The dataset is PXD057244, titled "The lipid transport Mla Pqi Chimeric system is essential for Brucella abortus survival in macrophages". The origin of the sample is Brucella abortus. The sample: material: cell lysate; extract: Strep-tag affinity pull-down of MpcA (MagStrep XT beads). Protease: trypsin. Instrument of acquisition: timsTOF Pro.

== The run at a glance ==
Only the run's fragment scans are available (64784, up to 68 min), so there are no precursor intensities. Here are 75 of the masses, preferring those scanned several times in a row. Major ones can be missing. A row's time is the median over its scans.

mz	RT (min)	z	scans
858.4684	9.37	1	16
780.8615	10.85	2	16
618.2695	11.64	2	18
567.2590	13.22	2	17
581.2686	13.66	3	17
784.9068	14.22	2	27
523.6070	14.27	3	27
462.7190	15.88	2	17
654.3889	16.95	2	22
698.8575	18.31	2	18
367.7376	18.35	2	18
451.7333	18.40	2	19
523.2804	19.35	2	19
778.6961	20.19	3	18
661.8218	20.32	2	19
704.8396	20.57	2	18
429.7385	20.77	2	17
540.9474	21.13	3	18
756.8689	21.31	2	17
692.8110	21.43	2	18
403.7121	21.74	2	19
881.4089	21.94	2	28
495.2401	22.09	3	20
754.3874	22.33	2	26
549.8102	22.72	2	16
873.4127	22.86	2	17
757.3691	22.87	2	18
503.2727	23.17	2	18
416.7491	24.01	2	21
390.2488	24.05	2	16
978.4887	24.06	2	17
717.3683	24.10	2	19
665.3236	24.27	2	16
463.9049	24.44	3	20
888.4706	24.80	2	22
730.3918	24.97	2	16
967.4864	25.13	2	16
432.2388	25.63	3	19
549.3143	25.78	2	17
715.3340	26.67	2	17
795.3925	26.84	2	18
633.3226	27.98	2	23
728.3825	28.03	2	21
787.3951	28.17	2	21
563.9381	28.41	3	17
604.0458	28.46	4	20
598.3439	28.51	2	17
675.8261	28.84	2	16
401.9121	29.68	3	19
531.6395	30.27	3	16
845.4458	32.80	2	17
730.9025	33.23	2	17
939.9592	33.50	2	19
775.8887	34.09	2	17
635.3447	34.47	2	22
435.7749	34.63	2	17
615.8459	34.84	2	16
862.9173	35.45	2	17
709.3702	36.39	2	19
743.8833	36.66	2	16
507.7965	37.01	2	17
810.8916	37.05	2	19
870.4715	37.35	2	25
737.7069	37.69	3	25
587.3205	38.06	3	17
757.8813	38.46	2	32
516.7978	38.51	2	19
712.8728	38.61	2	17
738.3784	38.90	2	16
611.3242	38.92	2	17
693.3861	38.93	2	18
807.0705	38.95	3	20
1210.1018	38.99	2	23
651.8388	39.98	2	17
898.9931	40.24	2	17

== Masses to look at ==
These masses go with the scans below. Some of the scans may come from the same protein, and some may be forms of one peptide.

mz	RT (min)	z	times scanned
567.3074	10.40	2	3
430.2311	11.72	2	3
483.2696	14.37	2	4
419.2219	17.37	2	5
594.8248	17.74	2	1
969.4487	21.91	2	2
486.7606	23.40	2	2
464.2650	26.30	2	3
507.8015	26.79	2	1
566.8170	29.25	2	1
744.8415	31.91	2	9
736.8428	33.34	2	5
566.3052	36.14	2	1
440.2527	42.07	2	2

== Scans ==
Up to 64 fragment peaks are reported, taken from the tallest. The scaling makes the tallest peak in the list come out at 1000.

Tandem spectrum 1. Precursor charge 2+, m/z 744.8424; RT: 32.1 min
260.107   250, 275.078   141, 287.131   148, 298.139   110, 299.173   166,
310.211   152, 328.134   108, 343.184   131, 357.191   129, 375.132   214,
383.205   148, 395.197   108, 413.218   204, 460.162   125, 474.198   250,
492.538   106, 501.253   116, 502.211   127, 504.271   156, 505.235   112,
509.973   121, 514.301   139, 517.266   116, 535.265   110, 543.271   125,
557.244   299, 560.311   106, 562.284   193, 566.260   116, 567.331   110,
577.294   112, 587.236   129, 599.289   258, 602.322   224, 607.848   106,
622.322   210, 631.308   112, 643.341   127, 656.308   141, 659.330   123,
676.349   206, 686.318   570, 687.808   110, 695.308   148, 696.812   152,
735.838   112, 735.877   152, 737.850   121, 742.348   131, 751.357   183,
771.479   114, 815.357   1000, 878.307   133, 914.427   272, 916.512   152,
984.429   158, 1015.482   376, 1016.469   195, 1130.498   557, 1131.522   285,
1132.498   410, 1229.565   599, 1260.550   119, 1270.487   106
First choice: VC(+57.02)VDTVESGFM(+15.99)TK, probability 0.99
From: Isocitrate dehydrogenase [NADP] (BruAb1_1204, Q57CU2)
Fragment assignments:
260.107   250 [b2], 275.078   141 [?], 287.131   148 [?], 298.139   110 [?], 299.173   166 [?],
310.211   152 [?], 328.134   108 [?], 343.184   131 [?], 357.191   129 [?], 375.132   214 [int(C(+57.02)VD)],
383.205   148 [?], 395.197   108 [y3], 413.218   204 [?], 460.162   125 [?], 474.198   250 [b4],
492.538   106 [?], 501.253   116 [?], 502.211   127 [?], 504.271   156 [?], 505.235   112 [?],
509.973   121 [?], 514.301   139 [?], 517.266   116 [?], 535.265   110 [?], 543.271   125 [?],
557.244   299 [b5-H2O], 560.311   106 [?], 562.284   193 [?], 566.260   116 [?], 567.331   110 [?],
577.294   112 [?], 587.236   129 [?], 599.289   258 [y5], 602.322   224 [?], 607.848   106 [?],
622.322   210 [y6-CH4SO], 631.308   112 [?], 643.341   127 [?], 656.308   141 [b6-H2O], 659.330   123 [?],
676.349   206 [?], 686.318   570 [y6], 687.808   110 [?], 695.308   148 [y12(2+)], 696.812   152 [?],
735.838   112 [precursor-H2O(2+)], 735.877   152 [?], 737.850   121 [?], 742.348   131 [?], 751.357   183 [?],
771.479   114 [?], 815.357   1000 [y7], 878.307   133 [?], 914.427   272 [y8], 916.512   152 [?],
984.429   158 [?], 1015.482   376 [y9], 1016.469   195 [?], 1130.498   557 [y10], 1131.522   285 [?],
1132.498   410 [?], 1229.565   599 [y11], 1260.550   119 [?], 1270.487   106 [?]

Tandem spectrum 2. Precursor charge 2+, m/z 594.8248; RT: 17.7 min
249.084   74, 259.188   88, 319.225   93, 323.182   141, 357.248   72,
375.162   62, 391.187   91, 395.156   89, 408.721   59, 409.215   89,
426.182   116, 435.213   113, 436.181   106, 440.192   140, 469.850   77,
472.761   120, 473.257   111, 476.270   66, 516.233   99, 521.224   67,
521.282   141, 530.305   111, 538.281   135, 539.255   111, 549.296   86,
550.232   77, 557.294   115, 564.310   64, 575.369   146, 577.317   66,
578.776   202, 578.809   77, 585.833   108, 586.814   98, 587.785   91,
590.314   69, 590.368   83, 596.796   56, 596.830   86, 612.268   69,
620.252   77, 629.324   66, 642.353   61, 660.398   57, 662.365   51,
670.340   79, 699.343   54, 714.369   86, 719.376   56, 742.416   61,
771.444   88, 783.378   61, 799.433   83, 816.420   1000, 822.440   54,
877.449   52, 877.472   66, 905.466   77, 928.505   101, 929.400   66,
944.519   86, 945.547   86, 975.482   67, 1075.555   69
First choice: LMKPQDTLSR, probability 0.90
From: Sensory box/GGDEF domain/EAL domain protein (BruAb1_0503, Q57EP0)
Fragment assignments:
249.084   74 [?], 259.188   88 [?], 319.225   93 [?], 323.182   141 [?], 357.248   72 [?],
375.162   62 [?], 391.187   91 [?], 395.156   89 [?], 408.721   59 [?], 409.215   89 [?],
426.182   116 [?], 435.213   113 [?], 436.181   106 [?], 440.192   140 [?], 469.850   77 [?],
472.761   120 [y8(2+)], 473.257   111 [?], 476.270   66 [?], 516.233   99 [?], 521.224   67 [?],
521.282   141 [?], 530.305   111 [?], 538.281   135 [y9(2+)], 539.255   111 [?], 549.296   86 [?],
550.232   77 [?], 557.294   115 [?], 564.310   64 [?], 575.369   146 [?], 577.317   66 [?],
578.776   202 [?], 578.809   77 [?], 585.833   108 [?], 586.814   98 [?], 587.785   91 [?],
590.314   69 [?], 590.368   83 [?], 596.796   56 [?], 596.830   86 [?], 612.268   69 [?],
620.252   77 [?], 629.324   66 [?], 642.353   61 [?], 660.398   57 [?], 662.365   51 [?],
670.340   79 [?], 699.343   54 [?], 714.369   86 [?], 719.376   56 [?], 742.416   61 [?],
771.444   88 [?], 783.378   61 [?], 799.433   83 [?], 816.420   1000 [y7], 822.440   54 [?],
877.449   52 [?], 877.472   66 [?], 905.466   77 [?], 928.505   101 [?], 929.400   66 [?],
944.519   86 [y8], 945.547   86 [?], 975.482   67 [?], 1075.555   69 [y9]

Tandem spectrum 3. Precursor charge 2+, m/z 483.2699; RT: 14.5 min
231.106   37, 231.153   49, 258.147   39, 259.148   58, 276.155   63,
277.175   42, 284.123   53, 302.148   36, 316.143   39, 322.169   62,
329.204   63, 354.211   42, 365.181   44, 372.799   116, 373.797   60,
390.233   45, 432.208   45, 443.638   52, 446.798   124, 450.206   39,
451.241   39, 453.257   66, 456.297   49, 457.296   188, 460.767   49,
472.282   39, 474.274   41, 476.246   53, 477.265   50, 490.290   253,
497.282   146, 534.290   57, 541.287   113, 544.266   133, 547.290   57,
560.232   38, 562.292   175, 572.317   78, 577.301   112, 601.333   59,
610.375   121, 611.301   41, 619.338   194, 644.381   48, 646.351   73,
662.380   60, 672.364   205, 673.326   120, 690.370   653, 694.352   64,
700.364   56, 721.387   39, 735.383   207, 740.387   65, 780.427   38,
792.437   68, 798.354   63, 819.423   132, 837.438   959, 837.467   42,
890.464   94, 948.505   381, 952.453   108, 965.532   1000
First choice: KFAETLEK, probability 0.99
From: Isocitrate dehydrogenase [NADP] (BruAb1_1204, Q57CU2)
Fragment assignments:
231.106   37 [?], 231.153   49 [?], 258.147   39 [y2-H2O], 259.148   58 [b2-NH3], 276.155   63 [y2],
277.175   42 [?], 284.123   53 [?], 302.148   36 [?], 316.143   39 [?], 322.169   62 [?],
329.204   63 [b3-H2O], 354.211   42 [?], 365.181   44 [?], 372.799   116 [?], 373.797   60 [?],
390.233   45 [?], 432.208   45 [?], 443.638   52 [?], 446.798   124 [?], 450.206   39 [?],
451.241   39 [?], 453.257   66 [?], 456.297   49 [?], 457.296   188 [?], 460.767   49 [?],
472.282   39 [y4-H2O], 474.274   41 [?], 476.246   53 [b4], 477.265   50 [?], 490.290   253 [y4],
497.282   146 [?], 534.290   57 [?], 541.287   113 [?], 544.266   133 [?], 547.290   57 [?],
560.232   38 [?], 562.292   175 [?], 572.317   78 [?], 577.301   112 [b5], 601.333   59 [?],
610.375   121 [?], 611.301   41 [?], 619.338   194 [y5], 644.381   48 [?], 646.351   73 [?],
662.380   60 [?], 672.364   205 [b6-H2O], 673.326   120 [?], 690.370   653 [b6], 694.352   64 [?],
700.364   56 [?], 721.387   39 [?], 735.383   207 [?], 740.387   65 [?], 780.427   38 [?],
792.437   68 [?], 798.354   63 [?], 819.423   132 [b7], 837.438   959 [y7], 837.467   42 [?],
890.464   94 [?], 948.505   381 [?], 952.453   108 [?], 965.532   1000 [precursor]

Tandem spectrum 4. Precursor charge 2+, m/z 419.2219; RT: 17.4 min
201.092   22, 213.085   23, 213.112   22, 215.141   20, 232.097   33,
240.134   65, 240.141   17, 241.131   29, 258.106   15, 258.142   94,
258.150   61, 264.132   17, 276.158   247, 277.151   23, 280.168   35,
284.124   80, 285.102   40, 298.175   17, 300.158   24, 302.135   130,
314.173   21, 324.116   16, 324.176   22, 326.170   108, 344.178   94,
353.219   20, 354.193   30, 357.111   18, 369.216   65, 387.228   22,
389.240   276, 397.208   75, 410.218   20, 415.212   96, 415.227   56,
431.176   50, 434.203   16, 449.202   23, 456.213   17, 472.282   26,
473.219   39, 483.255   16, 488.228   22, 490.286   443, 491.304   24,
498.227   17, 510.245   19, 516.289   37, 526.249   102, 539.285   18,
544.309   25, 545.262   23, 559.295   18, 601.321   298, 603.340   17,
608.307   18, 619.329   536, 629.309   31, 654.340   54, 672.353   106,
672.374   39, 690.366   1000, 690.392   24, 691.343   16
Against scan 3, this peptide measures about 128.10 Da lighter. Recurring here: that scan's y2, y4 and y5. Shifted by that mass: that scan's b5 to 449.202 (b4 here).
First choice: FAETLEK, probability 0.99
From: Isocitrate dehydrogenase [NADP] (BruAb1_1204, Q57CU2)
Fragment assignments:
201.092   22 [?], 213.085   23 [?], 213.112   22 [?], 215.141   20 [?], 232.097   33 [?],
240.134   65 [?], 240.141   17 [?], 241.131   29 [?], 258.106   15 [?], 258.142   94 [y2-H2O],
258.150   61 [?], 264.132   17 [?], 276.158   247 [y2], 277.151   23 [?], 280.168   35 [?],
284.124   80 [int(AET-H2O)], 285.102   40 [?], 298.175   17 [?], 300.158   24 [?], 302.135   130 [int(AET)],
314.173   21 [?], 324.116   16 [?], 324.176   22 [?], 326.170   108 [int(ETL-H2O)], 344.178   94 [int(ETL)],
353.219   20 [?], 354.193   30 [?], 357.111   18 [?], 369.216   65 [?], 387.228   22 [?],
389.240   276 [y3], 397.208   75 [?], 410.218   20 [precursor-H2O(2+)], 415.212   96 [?], 415.227   56 [?],
431.176   50 [?], 434.203   16 [?], 449.202   23 [b4], 456.213   17 [?], 472.282   26 [?],
473.219   39 [?], 483.255   16 [?], 488.228   22 [?], 490.286   443 [y4], 491.304   24 [?],
498.227   17 [?], 510.245   19 [?], 516.289   37 [?], 526.249   102 [?], 539.285   18 [?],
544.309   25 [?], 545.262   23 [?], 559.295   18 [?], 601.321   298 [y5-H2O], 603.340   17 [?],
608.307   18 [?], 619.329   536 [y5], 629.309   31 [?], 654.340   54 [?], 672.353   106 [y6-H2O],
672.374   39 [?], 690.366   1000 [y6], 690.392   24 [?], 691.343   16 [?]

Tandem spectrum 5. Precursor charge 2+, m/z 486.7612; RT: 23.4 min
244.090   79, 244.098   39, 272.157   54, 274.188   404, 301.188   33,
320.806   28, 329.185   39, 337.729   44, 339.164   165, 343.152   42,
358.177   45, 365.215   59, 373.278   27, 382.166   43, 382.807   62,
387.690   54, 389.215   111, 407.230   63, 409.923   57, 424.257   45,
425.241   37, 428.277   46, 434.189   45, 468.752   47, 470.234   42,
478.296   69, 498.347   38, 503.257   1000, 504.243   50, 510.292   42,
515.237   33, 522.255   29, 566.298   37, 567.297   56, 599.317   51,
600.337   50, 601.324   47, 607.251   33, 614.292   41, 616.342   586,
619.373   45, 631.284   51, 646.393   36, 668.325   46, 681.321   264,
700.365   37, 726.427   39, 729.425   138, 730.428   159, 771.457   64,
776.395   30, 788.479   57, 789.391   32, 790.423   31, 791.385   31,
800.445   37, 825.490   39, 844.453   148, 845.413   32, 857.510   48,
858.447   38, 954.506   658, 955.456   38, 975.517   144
First choice: QDLINDVR, probability 0.99
From: Sensory box/GGDEF domain/EAL domain protein (BruAb1_0503, Q57EP0)
Fragment assignments:
244.090   79 [b2], 244.098   39 [?], 272.157   54 [?], 274.188   404 [y2], 301.188   33 [?],
320.806   28 [?], 329.185   39 [a3], 337.729   44 [?], 339.164   165 [b3-H2O], 343.152   42 [?],
358.177   45 [?], 365.215   59 [y6(2+)], 373.278   27 [?], 382.166   43 [?], 382.807   62 [?],
387.690   54 [?], 389.215   111 [y3], 407.230   63 [?], 409.923   57 [?], 424.257   45 [?],
425.241   37 [?], 428.277   46 [?], 434.189   45 [?], 468.752   47 [?], 470.234   42 [?],
478.296   69 [?], 498.347   38 [?], 503.257   1000 [y4], 504.243   50 [?], 510.292   42 [?],
515.237   33 [?], 522.255   29 [?], 566.298   37 [b5-H2O], 567.297   56 [?], 599.317   51 [y5-NH3],
600.337   50 [?], 601.324   47 [?], 607.251   33 [?], 614.292   41 [?], 616.342   586 [y5],
619.373   45 [?], 631.284   51 [?], 646.393   36 [?], 668.325   46 [?], 681.321   264 [b6-H2O],
700.365   37 [?], 726.427   39 [?], 729.425   138 [y6], 730.428   159 [?], 771.457   64 [?],
776.395   30 [?], 788.479   57 [?], 789.391   32 [?], 790.423   31 [?], 791.385   31 [?],
800.445   37 [?], 825.490   39 [?], 844.453   148 [y7], 845.413   32 [?], 857.510   48 [?],
858.447   38 [?], 954.506   658 [?], 955.456   38 [?], 975.517   144 [?]

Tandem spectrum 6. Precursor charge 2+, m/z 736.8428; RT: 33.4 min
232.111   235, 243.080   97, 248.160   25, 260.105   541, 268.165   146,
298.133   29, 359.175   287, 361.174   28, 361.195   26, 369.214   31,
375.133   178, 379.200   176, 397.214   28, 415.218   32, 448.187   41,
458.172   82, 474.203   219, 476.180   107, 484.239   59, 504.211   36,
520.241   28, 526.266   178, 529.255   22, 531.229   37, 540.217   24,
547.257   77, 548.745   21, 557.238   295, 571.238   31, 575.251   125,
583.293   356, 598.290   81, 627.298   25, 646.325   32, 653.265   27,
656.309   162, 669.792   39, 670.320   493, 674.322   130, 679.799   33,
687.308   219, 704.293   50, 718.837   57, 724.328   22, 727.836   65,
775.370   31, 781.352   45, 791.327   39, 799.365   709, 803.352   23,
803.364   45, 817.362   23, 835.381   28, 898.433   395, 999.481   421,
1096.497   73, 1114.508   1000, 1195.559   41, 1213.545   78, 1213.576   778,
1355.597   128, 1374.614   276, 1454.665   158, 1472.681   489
Relative to scan 1, this peptide measures about 16.00 Da lighter. The peaks in common include that scan's b2 and b4. Shifted by that mass: scan 1's y3 to 379.200, y5 to 583.293, y6 to 670.320, y7 to 799.365, y8 to 898.433.
First choice: VC(+57.02)VDTVESGFMTK, probability 0.99
From: Isocitrate dehydrogenase [NADP] (BruAb1_1204, Q57CU2)
Fragment assignments:
232.111   235 [a2], 243.080   97 [?], 248.160   25 [y2], 260.105   541 [b2], 268.165   146 [?],
298.133   29 [?], 359.175   287 [b3], 361.174   28 [?], 361.195   26 [y3-H2O], 369.214   31 [?],
375.133   178 [int(C(+57.02)VD)], 379.200   176 [y3], 397.214   28 [?], 415.218   32 [int(VDTV)], 448.187   41 [?],
458.172   82 [?], 474.203   219 [b4], 476.180   107 [int(C(+57.02)VDT)], 484.239   59 [?], 504.211   36 [?],
520.241   28 [?], 526.266   178 [y4], 529.255   22 [?], 531.229   37 [?], 540.217   24 [?],
547.257   77 [a5], 548.745   21 [y10-H2O(2+)], 557.238   295 [b5-H2O], 571.238   31 [?], 575.251   125 [b5],
583.293   356 [y5], 598.290   81 [y11-H2O(2+)], 627.298   25 [?], 646.325   32 [a6], 653.265   27 [?],
656.309   162 [b6-H2O], 669.792   39 [?], 670.320   493 [y6], 674.322   130 [b6], 679.799   33 [?],
687.308   219 [y12(2+)], 704.293   50 [?], 718.837   57 [?], 724.328   22 [?], 727.836   65 [precursor-H2O(2+)],
775.370   31 [a7], 781.352   45 [y7-H2O], 791.327   39 [?], 799.365   709 [y7], 803.352   23 [?],
803.364   45 [b7], 817.362   23 [?], 835.381   28 [?], 898.433   395 [y8], 999.481   421 [y9],
1096.497   73 [y10-H2O], 1114.508   1000 [y10], 1195.559   41 [y11-H2O], 1213.545   78 [?], 1213.576   778 [y11],
1355.597   128 [y12-H2O], 1374.614   276 [?], 1454.665   158 [?], 1472.681   489 [precursor]

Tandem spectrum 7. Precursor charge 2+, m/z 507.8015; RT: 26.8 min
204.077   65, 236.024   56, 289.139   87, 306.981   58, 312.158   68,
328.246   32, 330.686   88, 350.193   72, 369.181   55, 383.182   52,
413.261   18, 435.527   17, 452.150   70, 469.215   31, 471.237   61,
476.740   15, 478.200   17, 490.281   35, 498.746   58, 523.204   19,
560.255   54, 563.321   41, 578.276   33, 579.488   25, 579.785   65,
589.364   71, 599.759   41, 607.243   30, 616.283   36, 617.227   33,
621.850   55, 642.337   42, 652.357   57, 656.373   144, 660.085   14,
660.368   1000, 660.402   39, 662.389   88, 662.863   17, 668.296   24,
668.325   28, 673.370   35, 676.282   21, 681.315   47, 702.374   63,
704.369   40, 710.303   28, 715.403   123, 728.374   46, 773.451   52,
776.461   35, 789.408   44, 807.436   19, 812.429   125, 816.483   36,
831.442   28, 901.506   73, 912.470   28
First choice: IGALPTVSTR, probability 0.90
From: HTH-type transcriptional regulator PcaQ (pcaQ, Q578D4)
Fragment assignments:
204.077   65 [?], 236.024   56 [?], 289.139   87 [?], 306.981   58 [?], 312.158   68 [?],
328.246   32 [?], 330.686   88 [y6(2+)], 350.193   72 [?], 369.181   55 [?], 383.182   52 [?],
413.261   18 [?], 435.527   17 [?], 452.150   70 [?], 469.215   31 [?], 471.237   61 [?],
476.740   15 [?], 478.200   17 [?], 490.281   35 [?], 498.746   58 [?], 523.204   19 [?],
560.255   54 [?], 563.321   41 [y5], 578.276   33 [?], 579.488   25 [?], 579.785   65 [?],
589.364   71 [?], 599.759   41 [?], 607.243   30 [?], 616.283   36 [?], 617.227   33 [?],
621.850   55 [?], 642.337   42 [?], 652.357   57 [?], 656.373   144 [?], 660.085   14 [?],
660.368   1000 [y6], 660.402   39 [?], 662.389   88 [?], 662.863   17 [?], 668.296   24 [?],
668.325   28 [?], 673.370   35 [?], 676.282   21 [?], 681.315   47 [?], 702.374   63 [?],
704.369   40 [?], 710.303   28 [?], 715.403   123 [?], 728.374   46 [?], 773.451   52 [y7],
776.461   35 [?], 789.408   44 [?], 807.436   19 [?], 812.429   125 [?], 816.483   36 [?],
831.442   28 [?], 901.506   73 [y9], 912.470   28 [?]

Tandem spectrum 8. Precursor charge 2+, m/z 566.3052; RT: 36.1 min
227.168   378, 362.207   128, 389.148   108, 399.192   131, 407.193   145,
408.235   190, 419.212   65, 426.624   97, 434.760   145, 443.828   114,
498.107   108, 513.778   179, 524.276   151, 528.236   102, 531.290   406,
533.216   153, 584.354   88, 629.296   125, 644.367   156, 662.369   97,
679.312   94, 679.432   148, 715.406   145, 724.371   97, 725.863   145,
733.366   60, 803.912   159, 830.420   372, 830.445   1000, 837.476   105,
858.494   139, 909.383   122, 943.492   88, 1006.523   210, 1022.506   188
First choice: STLDAILENR, probability 0.90
From: Sensory box/GGDEF domain/EAL domain protein (BruAb1_0503, Q57EP0)
Fragment assignments:
227.168   378 [?], 362.207   128 [?], 389.148   108 [?], 399.192   131 [b4-H2O], 407.193   145 [?],
408.235   190 [?], 419.212   65 [?], 426.624   97 [?], 434.760   145 [?], 443.828   114 [?],
498.107   108 [?], 513.778   179 [y9-H2O(2+)], 524.276   151 [?], 528.236   102 [?], 531.290   406 [y4],
533.216   153 [?], 584.354   88 [?], 629.296   125 [?], 644.367   156 [y5], 662.369   97 [?],
679.312   94 [?], 679.432   148 [?], 715.406   145 [y6], 724.371   97 [?], 725.863   145 [?],
733.366   60 [?], 803.912   159 [?], 830.420   372 [?], 830.445   1000 [y7], 837.476   105 [?],
858.494   139 [?], 909.383   122 [?], 943.492   88 [?], 1006.523   210 [?], 1022.506   188 [?]

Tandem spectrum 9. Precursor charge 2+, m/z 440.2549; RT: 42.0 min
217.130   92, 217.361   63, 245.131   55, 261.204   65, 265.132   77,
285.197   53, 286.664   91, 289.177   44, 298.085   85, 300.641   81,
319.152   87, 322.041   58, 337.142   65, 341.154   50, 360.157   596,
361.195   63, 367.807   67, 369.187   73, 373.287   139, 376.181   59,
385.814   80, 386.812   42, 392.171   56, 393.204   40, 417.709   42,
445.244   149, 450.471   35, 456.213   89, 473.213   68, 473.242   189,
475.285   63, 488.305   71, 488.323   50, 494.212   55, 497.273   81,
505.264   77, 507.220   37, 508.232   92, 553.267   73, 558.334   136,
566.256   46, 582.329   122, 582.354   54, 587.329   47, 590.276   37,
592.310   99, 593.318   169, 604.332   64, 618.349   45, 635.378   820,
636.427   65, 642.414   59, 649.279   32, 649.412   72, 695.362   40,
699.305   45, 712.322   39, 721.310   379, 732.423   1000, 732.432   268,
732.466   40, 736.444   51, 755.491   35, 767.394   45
First choice: FPFDIIK, probability 0.95
From: Sensory box/GGDEF domain/EAL domain protein (BruAb1_0503, Q57EP0)
Fragment assignments:
217.130   92 [a2], 217.361   63 [?], 245.131   55 [b2], 261.204   65 [?], 265.132   77 [?],
285.197   53 [?], 286.664   91 [?], 289.177   44 [?], 298.085   85 [?], 300.641   81 [?],
319.152   87 [?], 322.041   58 [?], 337.142   65 [?], 341.154   50 [?], 360.157   596 [int(PFD)],
361.195   63 [?], 367.807   67 [?], 369.187   73 [?], 373.287   139 [y3], 376.181   59 [?],
385.814   80 [?], 386.812   42 [?], 392.171   56 [?], 393.204   40 [?], 417.709   42 [?],
445.244   149 [?], 450.471   35 [?], 456.213   89 [?], 473.213   68 [?], 473.242   189 [int(PFDI)],
475.285   63 [?], 488.305   71 [y4], 488.323   50 [?], 494.212   55 [?], 497.273   81 [?],
505.264   77 [?], 507.220   37 [b4], 508.232   92 [?], 553.267   73 [?], 558.334   136 [?],
566.256   46 [?], 582.329   122 [?], 582.354   54 [?], 587.329   47 [?], 590.276   37 [?],
592.310   99 [?], 593.318   169 [?], 604.332   64 [?], 618.349   45 [y5-NH3], 635.378   820 [y5],
636.427   65 [?], 642.414   59 [?], 649.279   32 [?], 649.412   72 [?], 695.362   40 [?],
699.305   45 [?], 712.322   39 [?], 721.310   379 [?], 732.423   1000 [?], 732.432   268 [y6],
732.466   40 [?], 736.444   51 [?], 755.491   35 [?], 767.394   45 [?]

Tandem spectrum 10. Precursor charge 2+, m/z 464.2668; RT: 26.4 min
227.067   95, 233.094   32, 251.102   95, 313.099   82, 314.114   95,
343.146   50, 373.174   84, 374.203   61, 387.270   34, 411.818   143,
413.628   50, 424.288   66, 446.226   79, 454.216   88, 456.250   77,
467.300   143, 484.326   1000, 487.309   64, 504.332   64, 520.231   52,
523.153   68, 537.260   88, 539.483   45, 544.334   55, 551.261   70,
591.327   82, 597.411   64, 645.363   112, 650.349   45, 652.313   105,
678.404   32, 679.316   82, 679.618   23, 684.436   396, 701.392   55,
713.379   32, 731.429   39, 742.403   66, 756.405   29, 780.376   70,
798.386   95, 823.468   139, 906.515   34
First choice: NESIPVIR, probability 0.99
From: STAS/SEC14 domain-containing protein (BruAb1_1382, Q57CC1)
Fragment assignments:
227.067   95 [b2-NH3], 233.094   32 [?], 251.102   95 [?], 313.099   82 [?], 314.114   95 [?],
343.146   50 [?], 373.174   84 [?], 374.203   61 [?], 387.270   34 [y3], 411.818   143 [?],
413.628   50 [?], 424.288   66 [?], 446.226   79 [?], 454.216   88 [?], 456.250   77 [?],
467.300   143 [y4-NH3], 484.326   1000 [y4], 487.309   64 [?], 504.332   64 [?], 520.231   52 [?],
523.153   68 [?], 537.260   88 [?], 539.483   45 [?], 544.334   55 [?], 551.261   70 [?],
591.327   82 [?], 597.411   64 [y5], 645.363   112 [?], 650.349   45 [?], 652.313   105 [?],
678.404   32 [?], 679.316   82 [?], 679.618   23 [?], 684.436   396 [y6], 701.392   55 [?],
713.379   32 [?], 731.429   39 [?], 742.403   66 [?], 756.405   29 [?], 780.376   70 [?],
798.386   95 [?], 823.468   139 [?], 906.515   34 [?]

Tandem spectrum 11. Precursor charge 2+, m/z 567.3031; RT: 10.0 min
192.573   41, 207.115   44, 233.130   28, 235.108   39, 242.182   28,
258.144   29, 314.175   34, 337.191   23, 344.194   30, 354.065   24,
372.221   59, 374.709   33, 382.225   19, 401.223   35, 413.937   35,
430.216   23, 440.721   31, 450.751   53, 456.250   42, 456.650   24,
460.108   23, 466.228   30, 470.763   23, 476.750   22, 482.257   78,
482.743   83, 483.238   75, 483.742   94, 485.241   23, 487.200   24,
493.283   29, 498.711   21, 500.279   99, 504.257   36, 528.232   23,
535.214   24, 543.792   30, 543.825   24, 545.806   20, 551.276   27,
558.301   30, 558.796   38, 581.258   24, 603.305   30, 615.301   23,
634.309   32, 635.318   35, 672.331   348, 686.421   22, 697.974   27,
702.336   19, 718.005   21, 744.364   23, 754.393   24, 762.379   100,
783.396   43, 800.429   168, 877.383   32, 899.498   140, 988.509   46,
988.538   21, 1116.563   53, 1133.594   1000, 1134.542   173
First choice: SFVKGDQPQK, probability 0.99
From: Sensory box/GGDEF domain/EAL domain protein (BruAb1_0503, Q57EP0)
Fragment assignments:
192.573   41 [?], 207.115   44 [a2], 233.130   28 [?], 235.108   39 [b2], 242.182   28 [?],
258.144   29 [y2-NH3], 314.175   34 [?], 337.191   23 [?], 344.194   30 [?], 354.065   24 [?],
372.221   59 [y3], 374.709   33 [?], 382.225   19 [?], 401.223   35 [?], 413.937   35 [?],
430.216   23 [b8(2+)], 440.721   31 [?], 450.751   53 [?], 456.250   42 [?], 456.650   24 [?],
460.108   23 [?], 466.228   30 [?], 470.763   23 [?], 476.750   22 [?], 482.257   78 [?],
482.743   83 [?], 483.238   75 [?], 483.742   94 [?], 485.241   23 [b9-H2O(2+)], 487.200   24 [?],
493.283   29 [?], 498.711   21 [?], 500.279   99 [y4], 504.257   36 [?], 528.232   23 [?],
535.214   24 [?], 543.792   30 [?], 543.825   24 [?], 545.806   20 [?], 551.276   27 [?],
558.301   30 [precursor-H2O(2+)], 558.796   38 [precursor-NH3(2+)], 581.258   24 [?], 603.305   30 [?], 615.301   23 [y5],
634.309   32 [b6], 635.318   35 [?], 672.331   348 [y6], 686.421   22 [?], 697.974   27 [?],
702.336   19 [?], 718.005   21 [?], 744.364   23 [b7-H2O], 754.393   24 [?], 762.379   100 [b7],
783.396   43 [y7-NH3], 800.429   168 [y7], 877.383   32 [?], 899.498   140 [y8], 988.509   46 [?],
988.538   21 [?], 1116.563   53 [?], 1133.594   1000 [precursor], 1134.542   173 [?]

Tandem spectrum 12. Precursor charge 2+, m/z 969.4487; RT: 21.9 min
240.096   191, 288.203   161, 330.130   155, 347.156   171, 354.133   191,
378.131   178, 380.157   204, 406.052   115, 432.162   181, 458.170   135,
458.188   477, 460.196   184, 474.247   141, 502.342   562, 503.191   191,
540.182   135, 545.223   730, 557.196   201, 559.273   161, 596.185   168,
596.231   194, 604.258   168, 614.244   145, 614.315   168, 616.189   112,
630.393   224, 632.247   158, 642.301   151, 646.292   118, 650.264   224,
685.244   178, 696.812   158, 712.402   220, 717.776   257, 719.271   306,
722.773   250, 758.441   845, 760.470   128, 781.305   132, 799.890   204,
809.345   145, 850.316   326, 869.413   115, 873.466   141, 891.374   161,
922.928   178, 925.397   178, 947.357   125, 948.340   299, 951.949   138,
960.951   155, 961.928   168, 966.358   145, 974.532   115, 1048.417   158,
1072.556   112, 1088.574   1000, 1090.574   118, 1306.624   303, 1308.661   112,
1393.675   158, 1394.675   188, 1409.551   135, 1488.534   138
First choice: AEEQSSSMNTDQQTIIR, probability 0.99
From: Uncharacterized protein (BruAb1_1602, Q57BQ9)
Fragment assignments:
240.096   191 [?], 288.203   161 [y2], 330.130   155 [b3], 347.156   171 [?], 354.133   191 [?],
378.131   178 [?], 380.157   204 [?], 406.052   115 [?], 432.162   181 [?], 458.170   135 [?],
458.188   477 [b4], 460.196   184 [?], 474.247   141 [?], 502.342   562 [y4], 503.191   191 [?],
540.182   135 [?], 545.223   730 [b5], 557.196   201 [?], 559.273   161 [?], 596.185   168 [?],
596.231   194 [?], 604.258   168 [a6], 614.244   145 [b6-H2O], 614.315   168 [?], 616.189   112 [?],
630.393   224 [y5], 632.247   158 [b6], 642.301   151 [?], 646.292   118 [?], 650.264   224 [?],
685.244   178 [?], 696.812   158 [?], 712.402   220 [?], 717.776   257 [?], 719.271   306 [b7],
722.773   250 [?], 758.441   845 [y6], 760.470   128 [?], 781.305   132 [?], 799.890   204 [?],
809.345   145 [?], 850.316   326 [b8], 869.413   115 [y15(2+)], 873.466   141 [y7], 891.374   161 [?],
922.928   178 [?], 925.397   178 [y16-NH3(2+)], 947.357   125 [b9-NH3], 948.340   299 [?], 951.949   138 [?],
960.951   155 [precursor-NH3(2+)], 961.928   168 [?], 966.358   145 [?], 974.532   115 [y8], 1048.417   158 [?],
1072.556   112 [?], 1088.574   1000 [y9], 1090.574   118 [?], 1306.624   303 [y11], 1308.661   112 [?],
1393.675   158 [y12], 1394.675   188 [y12 isotope], 1409.551   135 [?], 1488.534   138 [?]

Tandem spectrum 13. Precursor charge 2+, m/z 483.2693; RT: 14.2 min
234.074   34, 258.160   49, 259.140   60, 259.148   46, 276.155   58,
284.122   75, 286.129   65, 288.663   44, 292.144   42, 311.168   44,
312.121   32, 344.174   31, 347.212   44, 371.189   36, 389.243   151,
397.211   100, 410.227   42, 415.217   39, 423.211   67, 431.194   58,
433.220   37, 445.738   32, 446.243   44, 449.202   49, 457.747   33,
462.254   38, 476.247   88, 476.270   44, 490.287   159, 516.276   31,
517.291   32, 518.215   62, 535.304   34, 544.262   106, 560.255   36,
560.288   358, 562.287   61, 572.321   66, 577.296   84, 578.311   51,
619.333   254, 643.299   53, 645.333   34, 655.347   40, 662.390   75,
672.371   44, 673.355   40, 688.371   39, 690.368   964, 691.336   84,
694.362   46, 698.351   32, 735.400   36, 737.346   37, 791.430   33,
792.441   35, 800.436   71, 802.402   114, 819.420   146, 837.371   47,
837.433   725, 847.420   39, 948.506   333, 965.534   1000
Same precursor as scan 3 and at about the same time. Recurring here: scan 3's b4, b5, b6, b7, y2, y4, y5 and y7.
First choice: KFAETLEK, probability 0.99
From: Isocitrate dehydrogenase [NADP] (BruAb1_1204, Q57CU2)
Fragment assignments:
234.074   34 [?], 258.160   49 [b2-H2O], 259.140   60 [b2-NH3], 259.148   46 [?], 276.155   58 [y2],
284.122   75 [?], 286.129   65 [?], 288.663   44 [?], 292.144   42 [?], 311.168   44 [?],
312.121   32 [?], 344.174   31 [?], 347.212   44 [b3], 371.189   36 [?], 389.243   151 [y3],
397.211   100 [?], 410.227   42 [?], 415.217   39 [int(AETL)], 423.211   67 [?], 431.194   58 [?],
433.220   37 [?], 445.738   32 [?], 446.243   44 [?], 449.202   49 [int(FAET)], 457.747   33 [?],
462.254   38 [?], 476.247   88 [b4], 476.270   44 [?], 490.287   159 [y4], 516.276   31 [?],
517.291   32 [?], 518.215   62 [?], 535.304   34 [?], 544.262   106 [?], 560.255   36 [?],
560.288   358 [?], 562.287   61 [?], 572.321   66 [?], 577.296   84 [b5], 578.311   51 [?],
619.333   254 [y5], 643.299   53 [?], 645.333   34 [?], 655.347   40 [?], 662.390   75 [a6],
672.371   44 [b6-H2O], 673.355   40 [b6-NH3], 688.371   39 [?], 690.368   964 [b6], 691.336   84 [?],
694.362   46 [?], 698.351   32 [?], 735.400   36 [?], 737.346   37 [?], 791.430   33 [a7],
792.441   35 [?], 800.436   71 [?], 802.402   114 [b7-NH3], 819.420   146 [b7], 837.371   47 [?],
837.433   725 [y7], 847.420   39 [?], 948.506   333 [?], 965.534   1000 [precursor]

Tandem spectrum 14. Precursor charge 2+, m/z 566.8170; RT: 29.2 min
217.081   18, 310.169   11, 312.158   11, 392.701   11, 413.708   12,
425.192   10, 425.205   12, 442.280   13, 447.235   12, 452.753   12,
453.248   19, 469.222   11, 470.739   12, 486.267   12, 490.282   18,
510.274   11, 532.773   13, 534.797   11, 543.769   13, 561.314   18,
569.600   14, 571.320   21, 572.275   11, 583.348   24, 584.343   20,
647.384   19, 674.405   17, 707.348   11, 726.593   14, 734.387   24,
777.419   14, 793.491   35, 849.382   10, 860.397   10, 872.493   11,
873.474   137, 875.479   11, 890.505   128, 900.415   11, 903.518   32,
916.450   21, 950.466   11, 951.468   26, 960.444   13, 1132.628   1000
First choice: IEPFRPAFR, probability 0.75
From: Sensory box/GGDEF domain/EAL domain protein (BruAb1_0503, Q57EP0), if the peptide is right
Fragment assignments:
217.081   18 [?], 310.169   11 [?], 312.158   11 [?], 392.701   11 [?], 413.708   12 [?],
425.192   10 [?], 425.205   12 [?], 442.280   13 [?], 447.235   12 [?], 452.753   12 [?],
453.248   19 [?], 469.222   11 [?], 470.739   12 [?], 486.267   12 [?], 490.282   18 [y4],
510.274   11 [y8(2+)], 532.773   13 [?], 534.797   11 [?], 543.769   13 [?], 561.314   18 [?],
569.600   14 [?], 571.320   21 [?], 572.275   11 [?], 583.348   24 [?], 584.343   20 [?],
647.384   19 [?], 674.405   17 [?], 707.348   11 [?], 726.593   14 [?], 734.387   24 [?],
777.419   14 [?], 793.491   35 [?], 849.382   10 [?], 860.397   10 [?], 872.493   11 [?],
873.474   137 [y7-NH3], 875.479   11 [?], 890.505   128 [y7], 900.415   11 [?], 903.518   32 [?],
916.450   21 [?], 950.466   11 [?], 951.468   26 [?], 960.444   13 [?], 1132.628   1000 [precursor]

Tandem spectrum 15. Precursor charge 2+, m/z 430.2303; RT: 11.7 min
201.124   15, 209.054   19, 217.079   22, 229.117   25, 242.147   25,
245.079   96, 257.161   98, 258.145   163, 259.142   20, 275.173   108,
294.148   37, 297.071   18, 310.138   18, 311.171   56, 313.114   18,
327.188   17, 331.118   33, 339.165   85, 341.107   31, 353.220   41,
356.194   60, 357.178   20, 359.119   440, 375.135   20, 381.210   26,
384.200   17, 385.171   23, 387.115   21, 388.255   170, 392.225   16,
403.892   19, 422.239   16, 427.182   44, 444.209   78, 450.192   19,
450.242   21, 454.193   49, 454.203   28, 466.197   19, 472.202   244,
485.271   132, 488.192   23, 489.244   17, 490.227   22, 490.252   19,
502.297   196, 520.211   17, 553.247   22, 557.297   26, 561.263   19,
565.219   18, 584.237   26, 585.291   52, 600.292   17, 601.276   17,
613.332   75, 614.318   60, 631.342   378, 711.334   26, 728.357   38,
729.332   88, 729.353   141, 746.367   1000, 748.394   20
First choice: IDENLQK, probability 0.99
From: Isocitrate dehydrogenase [NADP] (BruAb1_1204, Q57CU2)
Fragment assignments:
201.124   15 [a2], 209.054   19 [?], 217.079   22 [?], 229.117   25 [b2], 242.147   25 [int(LQ)],
245.079   96 [int(DE)], 257.161   98 [y2-H2O], 258.145   163 [y2-NH3], 259.142   20 [?], 275.173   108 [y2],
294.148   37 [?], 297.071   18 [?], 310.138   18 [?], 311.171   56 [?], 313.114   18 [?],
327.188   17 [?], 331.118   33 [?], 339.165   85 [int(ENL-H2O)], 341.107   31 [int(DEN-H2O)], 353.220   41 [?],
356.194   60 [int(NLQ)], 357.178   20 [int(ENL)], 359.119   440 [int(DEN)], 375.135   20 [?], 381.210   26 [?],
384.200   17 [?], 385.171   23 [?], 387.115   21 [?], 388.255   170 [y3], 392.225   16 [?],
403.892   19 [?], 422.239   16 [?], 427.182   44 [?], 444.209   78 [a4], 450.192   19 [?],
450.242   21 [?], 454.193   49 [b4-H2O], 454.203   28 [?], 466.197   19 [?], 472.202   244 [b4],
485.271   132 [y4-NH3], 488.192   23 [?], 489.244   17 [?], 490.227   22 [?], 490.252   19 [?],
502.297   196 [y4], 520.211   17 [?], 553.247   22 [?], 557.297   26 [a5], 561.263   19 [?],
565.219   18 [?], 584.237   26 [?], 585.291   52 [b5], 600.292   17 [?], 601.276   17 [?],
613.332   75 [y5-H2O], 614.318   60 [y5-NH3], 631.342   378 [y5], 711.334   26 [?], 728.357   38 [y6-H2O],
729.332   88 [y6-NH3], 729.353   141 [?], 746.367   1000 [y6], 748.394   20 [?]

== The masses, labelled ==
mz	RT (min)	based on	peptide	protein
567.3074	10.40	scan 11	SFVKGDQPQK	Sensory box/GGDEF domain/EAL domain protein (Q57EP0)
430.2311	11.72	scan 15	IDENLQK	Isocitrate dehydrogenase [NADP] (Q57CU2)
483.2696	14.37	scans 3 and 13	KFAETLEK	Isocitrate dehydrogenase [NADP] (Q57CU2)
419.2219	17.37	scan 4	FAETLEK	Isocitrate dehydrogenase [NADP] (Q57CU2)
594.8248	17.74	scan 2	LMKPQDTLSR	Sensory box/GGDEF domain/EAL domain protein (Q57EP0)
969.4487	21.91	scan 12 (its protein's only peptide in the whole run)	AEEQSSSMNTDQQTIIR	Uncharacterized protein (Q57BQ9) (rests on one peptide)
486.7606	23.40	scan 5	QDLINDVR	Sensory box/GGDEF domain/EAL domain protein (Q57EP0)
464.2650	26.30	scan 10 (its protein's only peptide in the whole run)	NESIPVIR	STAS/SEC14 domain-containing protein (Q57CC1) (rests on one peptide)
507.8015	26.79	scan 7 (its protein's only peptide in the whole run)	IGALPTVSTR	pcaQ (rests on one peptide)
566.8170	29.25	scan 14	IEPFRPAFR (uncertain)	Sensory box/GGDEF domain/EAL domain protein (Q57EP0), if the peptide is right
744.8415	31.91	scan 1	VC(+57.02)VDTVESGFM(+15.99)TK	Isocitrate dehydrogenase [NADP] (Q57CU2)
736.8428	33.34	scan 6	VC(+57.02)VDTVESGFMTK	Isocitrate dehydrogenase [NADP] (Q57CU2)
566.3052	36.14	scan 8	STLDAILENR	Sensory box/GGDEF domain/EAL domain protein (Q57EP0)
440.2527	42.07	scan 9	FPFDIIK	Sensory box/GGDEF domain/EAL domain protein (Q57EP0)

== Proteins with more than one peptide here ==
- Scans 1, 3, 4, 6, 13 and 15: 4 peptides of Isocitrate dehydrogenase [NADP] (BruAb1_1204, Q57CU2). These scans cover residues 352-372 and 394-400 of its 404 residues.
- Scans 2, 5, 8, 9 and 11: 5 peptides of Sensory box/GGDEF domain/EAL domain protein (BruAb1_0503, Q57EP0). These scans cover residues 467-476, 603-612, 811-818, 879-885 and 889-898 of its 964 residues. Scan 14 may belong here too.